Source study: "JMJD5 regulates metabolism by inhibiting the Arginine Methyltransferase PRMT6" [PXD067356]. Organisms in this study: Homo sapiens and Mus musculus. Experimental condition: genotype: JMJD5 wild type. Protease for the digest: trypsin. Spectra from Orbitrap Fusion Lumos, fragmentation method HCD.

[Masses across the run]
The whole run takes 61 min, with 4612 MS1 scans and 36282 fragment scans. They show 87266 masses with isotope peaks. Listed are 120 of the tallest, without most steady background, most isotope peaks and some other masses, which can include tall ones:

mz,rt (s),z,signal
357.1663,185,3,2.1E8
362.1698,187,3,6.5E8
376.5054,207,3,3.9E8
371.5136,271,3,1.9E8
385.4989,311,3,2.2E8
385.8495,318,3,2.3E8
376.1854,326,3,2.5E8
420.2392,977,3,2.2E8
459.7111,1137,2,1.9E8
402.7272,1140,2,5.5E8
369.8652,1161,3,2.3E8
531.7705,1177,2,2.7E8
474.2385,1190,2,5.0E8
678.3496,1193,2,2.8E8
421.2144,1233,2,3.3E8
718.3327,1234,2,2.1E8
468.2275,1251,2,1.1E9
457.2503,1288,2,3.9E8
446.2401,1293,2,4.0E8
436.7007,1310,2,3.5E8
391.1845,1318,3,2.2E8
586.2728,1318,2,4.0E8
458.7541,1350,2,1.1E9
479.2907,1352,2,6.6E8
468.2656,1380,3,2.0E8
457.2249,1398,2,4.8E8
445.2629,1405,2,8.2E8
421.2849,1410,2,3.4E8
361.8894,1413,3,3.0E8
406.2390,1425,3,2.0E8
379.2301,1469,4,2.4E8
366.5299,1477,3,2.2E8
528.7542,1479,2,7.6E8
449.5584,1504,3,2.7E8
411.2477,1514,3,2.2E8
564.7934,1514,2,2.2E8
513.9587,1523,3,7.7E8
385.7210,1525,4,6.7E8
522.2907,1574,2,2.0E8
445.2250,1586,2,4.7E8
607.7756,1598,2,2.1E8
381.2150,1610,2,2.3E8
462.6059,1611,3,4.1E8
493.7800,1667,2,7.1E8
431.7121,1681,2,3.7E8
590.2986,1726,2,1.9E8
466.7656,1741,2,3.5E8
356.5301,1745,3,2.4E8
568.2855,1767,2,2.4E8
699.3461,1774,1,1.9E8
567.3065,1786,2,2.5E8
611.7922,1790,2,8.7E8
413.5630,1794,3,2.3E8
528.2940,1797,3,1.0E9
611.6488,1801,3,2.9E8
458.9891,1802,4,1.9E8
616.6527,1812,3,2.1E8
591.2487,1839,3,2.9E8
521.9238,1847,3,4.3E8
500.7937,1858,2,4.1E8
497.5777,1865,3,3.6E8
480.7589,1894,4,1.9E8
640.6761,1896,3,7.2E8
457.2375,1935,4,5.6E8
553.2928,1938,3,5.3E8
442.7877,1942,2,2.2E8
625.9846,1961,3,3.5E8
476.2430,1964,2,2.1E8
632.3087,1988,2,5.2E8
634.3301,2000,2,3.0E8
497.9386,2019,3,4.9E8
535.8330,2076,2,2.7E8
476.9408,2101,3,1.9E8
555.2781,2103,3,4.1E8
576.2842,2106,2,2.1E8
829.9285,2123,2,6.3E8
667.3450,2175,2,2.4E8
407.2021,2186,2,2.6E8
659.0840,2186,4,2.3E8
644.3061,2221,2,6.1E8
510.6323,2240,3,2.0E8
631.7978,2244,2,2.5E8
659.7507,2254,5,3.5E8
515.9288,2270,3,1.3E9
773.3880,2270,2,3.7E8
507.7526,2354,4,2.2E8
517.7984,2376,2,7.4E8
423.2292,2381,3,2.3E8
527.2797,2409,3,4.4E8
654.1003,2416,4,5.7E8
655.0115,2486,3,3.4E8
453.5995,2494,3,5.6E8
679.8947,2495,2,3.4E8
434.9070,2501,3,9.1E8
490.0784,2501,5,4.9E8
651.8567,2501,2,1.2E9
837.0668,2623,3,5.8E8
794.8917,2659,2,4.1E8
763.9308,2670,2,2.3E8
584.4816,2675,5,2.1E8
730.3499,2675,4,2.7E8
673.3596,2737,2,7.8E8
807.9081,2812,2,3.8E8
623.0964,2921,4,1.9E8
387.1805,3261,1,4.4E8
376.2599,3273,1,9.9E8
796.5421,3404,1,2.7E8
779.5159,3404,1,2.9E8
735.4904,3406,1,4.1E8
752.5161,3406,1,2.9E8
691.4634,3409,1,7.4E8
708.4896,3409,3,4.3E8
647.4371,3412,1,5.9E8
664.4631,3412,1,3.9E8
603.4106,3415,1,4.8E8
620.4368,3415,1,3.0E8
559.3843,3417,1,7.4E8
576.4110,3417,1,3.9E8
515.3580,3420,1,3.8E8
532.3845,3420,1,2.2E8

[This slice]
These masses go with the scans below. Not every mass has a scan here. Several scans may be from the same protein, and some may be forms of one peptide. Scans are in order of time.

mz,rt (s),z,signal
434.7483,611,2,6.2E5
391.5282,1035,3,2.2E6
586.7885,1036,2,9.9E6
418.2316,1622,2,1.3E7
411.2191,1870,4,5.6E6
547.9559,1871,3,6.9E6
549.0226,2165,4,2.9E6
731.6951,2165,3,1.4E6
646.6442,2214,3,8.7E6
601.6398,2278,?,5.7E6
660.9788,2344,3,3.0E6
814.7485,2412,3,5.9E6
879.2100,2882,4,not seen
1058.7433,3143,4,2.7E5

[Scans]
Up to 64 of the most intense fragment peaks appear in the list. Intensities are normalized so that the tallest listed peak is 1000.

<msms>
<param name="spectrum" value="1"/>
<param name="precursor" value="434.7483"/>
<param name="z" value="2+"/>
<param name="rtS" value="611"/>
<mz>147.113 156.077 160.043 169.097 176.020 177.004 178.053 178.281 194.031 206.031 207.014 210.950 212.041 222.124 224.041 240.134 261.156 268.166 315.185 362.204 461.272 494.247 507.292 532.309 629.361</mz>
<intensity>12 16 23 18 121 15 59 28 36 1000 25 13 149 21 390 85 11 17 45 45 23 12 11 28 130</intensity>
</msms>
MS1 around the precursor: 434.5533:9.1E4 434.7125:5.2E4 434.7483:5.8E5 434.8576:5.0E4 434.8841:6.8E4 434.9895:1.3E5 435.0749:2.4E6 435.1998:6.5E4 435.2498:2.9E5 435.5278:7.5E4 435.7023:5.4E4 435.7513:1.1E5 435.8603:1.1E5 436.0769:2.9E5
Candidates, best first:
1) (-17.03)-QKPAVTNK (confidence 99%)
Source protein: DNA-directed RNA polymerase III subunit RPC2 (POLR3B, Q9NW08)
Fragment annotation:
m/z 147.113: y1
m/z 222.124: b2-H2O
m/z 240.134: b2
m/z 261.156: y2
m/z 315.185: y6++
m/z 362.204: y3
m/z 461.272: y4
m/z 507.292: b5
m/z 532.309: y5
m/z 629.361: y6

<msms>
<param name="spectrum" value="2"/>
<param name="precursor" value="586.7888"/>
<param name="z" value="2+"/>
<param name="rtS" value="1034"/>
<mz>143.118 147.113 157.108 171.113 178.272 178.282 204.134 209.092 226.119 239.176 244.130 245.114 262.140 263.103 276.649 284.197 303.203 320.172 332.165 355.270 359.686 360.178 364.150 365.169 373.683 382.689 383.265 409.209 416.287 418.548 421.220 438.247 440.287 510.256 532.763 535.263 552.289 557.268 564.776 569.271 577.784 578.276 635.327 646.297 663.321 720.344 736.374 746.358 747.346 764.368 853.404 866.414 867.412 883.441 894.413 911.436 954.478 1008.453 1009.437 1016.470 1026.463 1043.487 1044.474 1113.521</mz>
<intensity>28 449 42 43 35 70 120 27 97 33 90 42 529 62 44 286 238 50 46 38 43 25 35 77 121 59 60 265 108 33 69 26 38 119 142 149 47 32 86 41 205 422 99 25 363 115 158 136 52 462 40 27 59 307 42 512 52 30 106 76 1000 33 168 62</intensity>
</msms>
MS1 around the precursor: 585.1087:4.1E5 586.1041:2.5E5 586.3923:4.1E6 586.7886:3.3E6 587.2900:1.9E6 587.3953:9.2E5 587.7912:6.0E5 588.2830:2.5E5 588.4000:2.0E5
Candidates, best first:
1) RYTNQTFDK (confidence 99%)
Source protein: DNA-directed RNA polymerase III subunit RPC2 (POLR3B, Q9NW08)
Fragment annotation:
m/z 147.113: y1
m/z 244.130: y2-H2O
m/z 245.114: y2-NH3
m/z 262.140: y2
m/z 263.103: internal FD
m/z 320.172: b2
m/z 332.165: b5++
m/z 364.150: internal TFD
m/z 373.683: b6-H2O++
m/z 382.689: b6++
m/z 409.209: y3
m/z 421.220: b3
m/z 510.256: y4
m/z 535.263: b4
m/z 577.784: prec-H2O++
m/z 578.276: prec-NH3++
m/z 635.327: a5
m/z 646.297: b5-NH3
m/z 663.321: b5
m/z 736.374: a6
m/z 746.358: b6-H2O
m/z 747.346: b6-NH3
m/z 764.368: b6
m/z 853.404: y7
m/z 883.441: a7
m/z 894.413: b7-NH3
m/z 911.436: b7
m/z 1008.453: b8-H2O
m/z 1009.437: b8-NH3
m/z 1016.470: y8
m/z 1026.463: b8

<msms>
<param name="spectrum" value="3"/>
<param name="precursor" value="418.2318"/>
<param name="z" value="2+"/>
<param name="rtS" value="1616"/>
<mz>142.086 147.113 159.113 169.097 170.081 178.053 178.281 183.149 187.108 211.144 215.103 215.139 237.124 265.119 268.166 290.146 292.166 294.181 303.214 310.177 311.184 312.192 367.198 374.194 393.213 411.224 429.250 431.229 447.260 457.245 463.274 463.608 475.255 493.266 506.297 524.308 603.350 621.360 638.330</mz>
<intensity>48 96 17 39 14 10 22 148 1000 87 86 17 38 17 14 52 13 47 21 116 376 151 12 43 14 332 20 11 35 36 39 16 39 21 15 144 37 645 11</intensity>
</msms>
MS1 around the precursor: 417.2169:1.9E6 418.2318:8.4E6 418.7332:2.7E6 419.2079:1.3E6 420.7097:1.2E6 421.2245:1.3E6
Candidates, best first:
1) DVPITYK (confidence 98%)
Source protein: DNA-directed RNA polymerase III subunit RPC2 (POLR3B, Q9NW08)
Fragment annotation:
m/z 147.113: y1
m/z 183.149: internal PI-CO
m/z 187.108: a2
m/z 211.144: internal PI
m/z 215.103: b2
m/z 215.139: internal IT
m/z 237.124: internal TY-CO
m/z 265.119: internal TY
m/z 292.166: y2-H2O
m/z 294.181: internal PIT-H2O
m/z 310.177: y2
m/z 311.184: y5++
m/z 312.192: internal PIT
m/z 393.213: y3-H2O
m/z 411.224: y3
m/z 475.255: internal PITY
m/z 506.297: y4-H2O
m/z 524.308: y4
m/z 603.350: y5-H2O
m/z 621.360: y5

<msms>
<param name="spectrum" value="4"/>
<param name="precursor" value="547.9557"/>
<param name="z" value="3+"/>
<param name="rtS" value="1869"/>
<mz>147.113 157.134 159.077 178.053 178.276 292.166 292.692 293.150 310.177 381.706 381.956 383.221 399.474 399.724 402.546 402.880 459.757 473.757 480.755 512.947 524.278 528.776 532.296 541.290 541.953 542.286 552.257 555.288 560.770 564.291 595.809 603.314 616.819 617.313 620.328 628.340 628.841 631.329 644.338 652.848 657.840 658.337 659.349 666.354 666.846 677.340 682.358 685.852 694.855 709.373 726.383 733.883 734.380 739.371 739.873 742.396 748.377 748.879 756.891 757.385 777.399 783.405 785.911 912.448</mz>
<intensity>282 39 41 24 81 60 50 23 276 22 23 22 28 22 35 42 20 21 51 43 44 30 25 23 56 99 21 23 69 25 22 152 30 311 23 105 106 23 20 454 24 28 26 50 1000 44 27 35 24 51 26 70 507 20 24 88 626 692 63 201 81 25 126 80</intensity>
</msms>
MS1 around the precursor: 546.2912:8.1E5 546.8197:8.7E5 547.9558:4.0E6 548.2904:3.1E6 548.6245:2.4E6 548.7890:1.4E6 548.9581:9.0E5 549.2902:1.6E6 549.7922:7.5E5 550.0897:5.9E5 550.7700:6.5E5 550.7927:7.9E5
Candidates, best first:
1) ASLDRGFGRC(+57.02)LVYK (confidence 99%)
Source protein: DNA-directed RNA polymerase III subunit RPC2 (POLR3B, Q9NW08)
Fragment annotation:
m/z 147.113: y1
m/z 159.077: b2
m/z 292.166: y2-H2O
m/z 293.150: y2-NH3
m/z 310.177: y2
m/z 480.755: b9++
m/z 524.278: y13+++
m/z 541.953: prec-H2O+++
m/z 542.286: prec-NH3+++
m/z 552.257: b10-NH3++
m/z 560.770: b10++
m/z 617.313: b11++
m/z 628.340: y10++
m/z 628.841: y10++ M+1
m/z 657.840: b12-H2O++
m/z 658.337: b12-NH3++
m/z 666.846: b12++
m/z 677.340: y11-NH3++
m/z 682.358: y5
m/z 685.852: y11++
m/z 733.883: y12-NH3++
m/z 739.371: b13-H2O++
m/z 739.873: b13-H2O++ M+1
m/z 742.396: y12++
m/z 748.377: b13++
m/z 748.879: b13++ M+1
m/z 777.399: y13-NH3++
m/z 785.911: y13++

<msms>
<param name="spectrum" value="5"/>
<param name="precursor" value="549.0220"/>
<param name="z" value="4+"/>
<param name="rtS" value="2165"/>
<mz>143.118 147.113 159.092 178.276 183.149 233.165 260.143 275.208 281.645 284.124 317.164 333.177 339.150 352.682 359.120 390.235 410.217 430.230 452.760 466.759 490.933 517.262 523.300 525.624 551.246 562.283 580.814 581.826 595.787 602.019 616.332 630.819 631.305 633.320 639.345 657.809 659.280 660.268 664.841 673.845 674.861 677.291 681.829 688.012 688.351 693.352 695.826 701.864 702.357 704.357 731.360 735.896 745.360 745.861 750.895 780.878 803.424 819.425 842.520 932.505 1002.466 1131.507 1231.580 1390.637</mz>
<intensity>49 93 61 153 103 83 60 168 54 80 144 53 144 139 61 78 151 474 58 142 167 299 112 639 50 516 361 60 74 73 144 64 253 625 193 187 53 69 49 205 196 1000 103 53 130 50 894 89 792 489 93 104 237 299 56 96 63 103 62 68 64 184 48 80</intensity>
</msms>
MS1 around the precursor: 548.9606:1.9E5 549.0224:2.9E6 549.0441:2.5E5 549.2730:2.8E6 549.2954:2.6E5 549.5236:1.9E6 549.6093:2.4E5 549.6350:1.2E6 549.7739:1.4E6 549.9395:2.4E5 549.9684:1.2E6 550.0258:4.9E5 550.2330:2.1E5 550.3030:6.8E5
Candidates, best first:
1) PIWRHEILDADGIC(+57.02)SPGEK (confidence 99%)
Source protein: DNA-directed RNA polymerase III subunit RPC2 (POLR3B, Q9NW08)
Fragment annotation:
m/z 147.113: y1
m/z 159.092: imm. W
m/z 183.149: a2
m/z 284.124: internal PGE
m/z 333.177: y3
m/z 339.150: y6++
m/z 359.120: internal DADG
m/z 410.217: b6++
m/z 430.230: y4
m/z 466.759: b7++
m/z 517.262: y5
m/z 523.300: b8++
m/z 580.814: b9++
m/z 616.332: b10++
m/z 659.280: y6-H2O
m/z 660.268: y6-NH3
m/z 664.841: b11-H2O++
m/z 673.845: b11++
m/z 677.291: y6
m/z 693.352: b12-H2O++
m/z 702.357: b12++
m/z 819.425: b6
m/z 932.505: b7

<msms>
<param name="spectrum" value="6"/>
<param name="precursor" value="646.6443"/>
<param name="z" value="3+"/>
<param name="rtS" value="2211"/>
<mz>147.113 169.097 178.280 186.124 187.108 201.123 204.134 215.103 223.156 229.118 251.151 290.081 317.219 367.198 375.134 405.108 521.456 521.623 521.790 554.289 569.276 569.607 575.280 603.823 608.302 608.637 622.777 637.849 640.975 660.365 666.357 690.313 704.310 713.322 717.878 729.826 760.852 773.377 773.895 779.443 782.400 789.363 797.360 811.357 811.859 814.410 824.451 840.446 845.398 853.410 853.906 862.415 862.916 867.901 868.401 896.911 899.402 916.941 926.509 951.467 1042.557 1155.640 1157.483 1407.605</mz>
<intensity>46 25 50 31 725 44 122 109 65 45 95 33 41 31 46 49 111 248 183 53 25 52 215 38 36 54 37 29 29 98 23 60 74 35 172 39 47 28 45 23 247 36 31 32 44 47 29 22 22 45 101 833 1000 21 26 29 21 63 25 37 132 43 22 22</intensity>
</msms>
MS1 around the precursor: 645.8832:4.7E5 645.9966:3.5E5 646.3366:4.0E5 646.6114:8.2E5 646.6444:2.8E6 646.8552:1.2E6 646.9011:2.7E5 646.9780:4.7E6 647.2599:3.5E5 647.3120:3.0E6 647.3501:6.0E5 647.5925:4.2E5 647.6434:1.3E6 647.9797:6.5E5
Candidates, best first:
1) DVC(+57.02)EDLVRHGYNYLGK (confidence 99%)
Source protein: DNA-directed RNA polymerase III subunit RPC2 (POLR3B, Q9NW08)
Fragment annotation:
m/z 147.113: y1
m/z 186.124: y2-H2O
m/z 187.108: a2
m/z 201.123: internal DL-CO
m/z 204.134: y2
m/z 215.103: b2
m/z 229.118: internal DL
m/z 290.081: internal C(+57.02)E
m/z 317.219: y3
m/z 375.134: b3
m/z 405.108: internal C(+57.02)ED
m/z 554.289: y9++
m/z 575.280: y14+++
m/z 603.823: y10++
m/z 608.302: y15+++
m/z 608.637: y15+++ M+1
m/z 640.975: prec-NH3+++
m/z 660.365: y11++
m/z 717.878: y12++
m/z 729.826: b12++
m/z 782.400: y13++
m/z 811.357: b13++
m/z 811.859: b13++ M+1
m/z 814.410: y7
m/z 853.410: y14-H2O++
m/z 853.906: y14-NH3++
m/z 862.415: y14++
m/z 862.916: y14++ M+1
m/z 867.901: b14++
m/z 868.401: b14++ M+1
m/z 951.467: y8

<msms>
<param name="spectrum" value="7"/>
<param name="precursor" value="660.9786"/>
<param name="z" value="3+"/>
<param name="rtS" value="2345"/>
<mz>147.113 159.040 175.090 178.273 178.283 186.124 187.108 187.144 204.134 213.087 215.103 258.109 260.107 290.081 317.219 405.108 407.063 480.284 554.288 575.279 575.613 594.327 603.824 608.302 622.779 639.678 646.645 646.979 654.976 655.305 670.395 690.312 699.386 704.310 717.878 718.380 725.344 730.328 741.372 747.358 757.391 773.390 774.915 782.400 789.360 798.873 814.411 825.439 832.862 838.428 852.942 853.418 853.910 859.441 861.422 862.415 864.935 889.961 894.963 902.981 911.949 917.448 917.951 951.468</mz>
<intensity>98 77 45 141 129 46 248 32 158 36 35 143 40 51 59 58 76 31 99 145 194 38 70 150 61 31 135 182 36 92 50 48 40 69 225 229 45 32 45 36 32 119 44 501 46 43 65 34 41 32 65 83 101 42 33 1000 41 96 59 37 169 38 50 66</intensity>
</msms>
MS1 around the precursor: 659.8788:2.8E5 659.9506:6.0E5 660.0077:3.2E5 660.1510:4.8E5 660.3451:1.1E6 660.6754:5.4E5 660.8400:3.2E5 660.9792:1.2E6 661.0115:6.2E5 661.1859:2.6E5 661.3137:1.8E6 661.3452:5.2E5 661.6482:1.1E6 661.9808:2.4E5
Compared with scan 6, the neutral mass is about 43.00 Da heavier. Shared peaks include scan 6's y8, y9++, y10++, y12++, y13++, y14++, y14+++ and y15+++. Shifted by that mass, divided by the ion's charge: that scan's b2 to 258.109, b13++ to 832.862.
Candidates, best first:
1) (+43.01)-DVC(+57.02)EDLVRHGYNYLGK (confidence 85%)
Source protein: DNA-directed RNA polymerase III subunit RPC2 (POLR3B, Q9NW08)
Fragment annotation:
m/z 147.113: y1
m/z 159.040: b1
m/z 186.124: y2-H2O
m/z 187.108: y2-NH3
m/z 204.134: y2
m/z 258.109: b2
m/z 260.107: internal VC(+57.02)
m/z 290.081: internal C(+57.02)E
m/z 317.219: y3
m/z 405.108: internal C(+57.02)ED
m/z 480.284: y4
m/z 554.288: y9++
m/z 575.279: y14+++
m/z 575.613: y14+++ M+1
m/z 594.327: y5
m/z 603.824: y10++
m/z 608.302: y15+++
m/z 654.976: prec-H2O+++
m/z 655.305: prec-NH3+++
m/z 717.878: y12++
m/z 718.380: y12++ M+1
m/z 757.391: y6
m/z 773.390: y13-H2O++
m/z 782.400: y13++
m/z 814.411: y7
m/z 832.862: b13++
m/z 853.418: y14-H2O++
m/z 853.910: y14-NH3++
m/z 862.415: y14++
m/z 911.949: y15++
m/z 951.468: y8

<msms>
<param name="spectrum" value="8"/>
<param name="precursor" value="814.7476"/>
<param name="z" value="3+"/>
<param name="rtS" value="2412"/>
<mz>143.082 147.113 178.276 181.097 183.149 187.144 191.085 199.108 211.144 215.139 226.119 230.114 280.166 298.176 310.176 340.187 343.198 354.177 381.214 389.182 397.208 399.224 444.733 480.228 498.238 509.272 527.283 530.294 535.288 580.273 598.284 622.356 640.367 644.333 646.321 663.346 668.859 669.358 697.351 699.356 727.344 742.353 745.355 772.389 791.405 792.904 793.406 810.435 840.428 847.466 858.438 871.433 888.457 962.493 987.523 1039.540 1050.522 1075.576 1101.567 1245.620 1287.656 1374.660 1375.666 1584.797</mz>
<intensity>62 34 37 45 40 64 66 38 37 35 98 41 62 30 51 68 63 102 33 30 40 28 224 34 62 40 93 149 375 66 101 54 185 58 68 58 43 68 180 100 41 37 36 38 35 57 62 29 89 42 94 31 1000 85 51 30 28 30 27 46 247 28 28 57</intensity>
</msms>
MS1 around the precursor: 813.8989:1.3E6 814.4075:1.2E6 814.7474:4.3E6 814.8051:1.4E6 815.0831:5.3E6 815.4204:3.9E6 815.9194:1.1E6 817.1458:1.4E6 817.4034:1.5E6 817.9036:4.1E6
Candidates, best first:
1) SMPTVTQIPLEGSNVPQQPQYK (confidence 99%)
Source protein: DNA-directed RNA polymerase III subunit RPC2 (POLR3B, Q9NW08)
Fragment annotation:
m/z 147.113: y1
m/z 181.097: internal PT-H2O
m/z 183.149: internal IP-CO
m/z 191.085: a2
m/z 199.108: internal PT
m/z 211.144: internal IP
m/z 226.119: internal PQ
m/z 230.114: internal TQ
m/z 280.166: internal PTV-H2O
m/z 298.176: internal PTV
m/z 310.176: y2
m/z 340.187: internal PLE
m/z 343.198: internal TQI
m/z 354.177: internal PQQ
m/z 389.182: internal PQY
m/z 397.208: internal PLEG
m/z 399.224: internal PTVT
m/z 444.733: y7++
m/z 498.238: b5-H2O
m/z 527.283: internal PTVTQ
m/z 535.288: y4
m/z 598.284: internal PLEGSN
m/z 640.367: internal PTVTQI
m/z 646.321: y5-NH3
m/z 663.346: y5
m/z 727.344: b7-H2O
m/z 742.353: internal PQQPQY
m/z 745.355: b7
m/z 791.405: y6
m/z 792.904: y14++
m/z 793.406: y14++ M+1
m/z 840.428: b8-H2O
m/z 858.438: b8
m/z 871.433: y7-NH3
m/z 888.457: y7
m/z 987.523: y8
m/z 1101.567: y9
m/z 1245.620: y11
m/z 1374.660: y12
m/z 1375.666: y12 M+1
m/z 1584.797: y14

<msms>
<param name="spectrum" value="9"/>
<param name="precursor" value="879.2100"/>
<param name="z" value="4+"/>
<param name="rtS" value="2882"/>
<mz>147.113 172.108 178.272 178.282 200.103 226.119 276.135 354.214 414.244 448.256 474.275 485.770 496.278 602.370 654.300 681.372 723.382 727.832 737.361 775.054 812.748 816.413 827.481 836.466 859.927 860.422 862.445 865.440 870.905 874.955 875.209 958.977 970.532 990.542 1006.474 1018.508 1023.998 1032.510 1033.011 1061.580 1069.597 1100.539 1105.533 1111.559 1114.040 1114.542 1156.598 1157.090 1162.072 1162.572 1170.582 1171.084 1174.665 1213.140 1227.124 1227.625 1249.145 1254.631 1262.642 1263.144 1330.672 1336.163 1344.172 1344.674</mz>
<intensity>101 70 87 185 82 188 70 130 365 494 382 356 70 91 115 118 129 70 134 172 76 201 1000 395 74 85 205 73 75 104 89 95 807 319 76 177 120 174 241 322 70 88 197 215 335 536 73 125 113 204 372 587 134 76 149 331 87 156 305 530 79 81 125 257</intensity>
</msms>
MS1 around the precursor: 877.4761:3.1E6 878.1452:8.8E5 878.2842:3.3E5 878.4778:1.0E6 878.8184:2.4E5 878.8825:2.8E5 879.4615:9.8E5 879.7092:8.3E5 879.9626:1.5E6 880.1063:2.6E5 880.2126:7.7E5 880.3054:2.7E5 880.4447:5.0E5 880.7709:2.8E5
Candidates, best first:
1) QAMGTIGYNQRNRIDTLMYLLAYPQKPMVK (confidence 90%)
Source protein: DNA-directed RNA polymerase III subunit RPC2 (POLR3B, Q9NW08)
Fragment annotation:
m/z 147.113: y1
m/z 172.108: a2
m/z 200.103: b2
m/z 354.214: internal PQK
m/z 414.244: y7++
m/z 474.275: y4
m/z 602.370: y5
m/z 681.372: internal PQKPMV
m/z 737.361: b13-NH3++
m/z 827.481: y7
m/z 859.927: b15++
m/z 860.422: b15++ M+1
m/z 874.955: prec-NH3++++
m/z 875.209: prec-NH3++++ M+1
m/z 990.542: y8
m/z 1023.998: b18-NH3++
m/z 1032.510: b18++
m/z 1033.011: b18++ M+1
m/z 1061.580: y9
m/z 1105.533: b19-NH3++
m/z 1114.040: b19++
m/z 1114.542: b19++ M+1
m/z 1162.072: b20-NH3++
m/z 1162.572: b20-NH3++ M+1
m/z 1170.582: b20++
m/z 1171.084: b20++ M+1
m/z 1174.665: y10
m/z 1227.124: b21++
m/z 1227.625: b21++ M+1
m/z 1262.642: b22++
m/z 1263.144: b22++ M+1
m/z 1344.172: b23++
m/z 1344.674: b23++ M+1

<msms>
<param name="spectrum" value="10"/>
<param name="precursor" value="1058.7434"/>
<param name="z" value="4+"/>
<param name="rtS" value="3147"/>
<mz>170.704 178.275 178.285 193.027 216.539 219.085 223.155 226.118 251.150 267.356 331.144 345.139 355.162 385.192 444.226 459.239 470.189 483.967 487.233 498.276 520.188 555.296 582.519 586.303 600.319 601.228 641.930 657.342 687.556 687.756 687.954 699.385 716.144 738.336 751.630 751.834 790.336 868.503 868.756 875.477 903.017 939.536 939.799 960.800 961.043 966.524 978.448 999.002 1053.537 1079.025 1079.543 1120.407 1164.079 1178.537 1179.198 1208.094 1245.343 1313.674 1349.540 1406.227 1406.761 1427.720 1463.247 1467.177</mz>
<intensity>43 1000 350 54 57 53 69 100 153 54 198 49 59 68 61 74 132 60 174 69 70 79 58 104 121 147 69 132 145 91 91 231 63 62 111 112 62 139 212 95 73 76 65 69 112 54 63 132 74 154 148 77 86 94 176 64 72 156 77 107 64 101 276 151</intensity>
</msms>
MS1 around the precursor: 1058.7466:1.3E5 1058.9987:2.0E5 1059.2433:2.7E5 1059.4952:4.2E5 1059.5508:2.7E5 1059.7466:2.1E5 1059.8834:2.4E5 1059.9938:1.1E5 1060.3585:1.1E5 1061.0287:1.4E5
Candidates, best first:
1) GVC(+57.02)GLIVPQEDMPFC(+57.02)DSGIC(+57.02)PDIIMNPHGFPSRMTVGK (confidence 90%)
Source protein: DNA-directed RNA polymerase III subunit RPC2 (POLR3B, Q9NW08)
Fragment annotation:
m/z 331.144: internal C(+57.02)GL
m/z 355.162: internal PQE
m/z 444.226: internal C(+57.02)GLI
m/z 459.239: a5
m/z 470.189: internal PQED
m/z 487.233: b5
m/z 520.188: internal PFC(+57.02)D
m/z 600.319: b6
m/z 601.228: internal PQEDM
m/z 657.342: y12++
m/z 699.385: b7
m/z 875.477: y8
m/z 978.448: y26+++
m/z 999.002: y18++
m/z 1053.537: b10
m/z 1079.025: y19++
m/z 1164.079: y21++
m/z 1178.537: y31+++
m/z 1313.674: y12
m/z 1427.720: y13
m/z 1467.177: y26++

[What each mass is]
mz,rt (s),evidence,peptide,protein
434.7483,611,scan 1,(-17.03)-QKPAVTNK,POLR3B
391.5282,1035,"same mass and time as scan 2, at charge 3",RYTNQTFDK,POLR3B
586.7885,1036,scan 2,RYTNQTFDK,POLR3B
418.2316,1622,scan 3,DVPITYK,POLR3B
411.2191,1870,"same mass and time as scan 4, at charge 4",ASLDRGFGRC(+57.02)LVYK,POLR3B
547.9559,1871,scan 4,ASLDRGFGRC(+57.02)LVYK,POLR3B
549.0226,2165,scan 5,PIWRHEILDADGIC(+57.02)SPGEK,POLR3B
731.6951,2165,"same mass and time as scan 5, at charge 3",PIWRHEILDADGIC(+57.02)SPGEK,POLR3B
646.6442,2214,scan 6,DVC(+57.02)EDLVRHGYNYLGK,POLR3B
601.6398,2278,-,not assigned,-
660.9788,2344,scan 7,(+43.01)-DVC(+57.02)EDLVRHGYNYLGK,POLR3B
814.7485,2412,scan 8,SMPTVTQIPLEGSNVPQQPQYK,POLR3B
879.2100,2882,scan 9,QAMGTIGYNQRNRIDTLMYLLAYPQKPMVK,POLR3B
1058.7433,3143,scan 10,GVC(+57.02)GLIVPQEDMPFC(+57.02)DSGIC(+57.02)PDIIMNPHGFPSRMTVGK,POLR3B

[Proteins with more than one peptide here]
- Scans 1, 2, 3, 4, 5, 6, 7, 8, 9 and 10: 9 peptides of DNA-directed RNA polymerase III subunit RPC2 (POLR3B, Q9NW08). These scans cover residues 602-609, 692-721, 760-773, 781-789, 802-820, 831-859, 905-942 and 971-986 of its 1133 residues.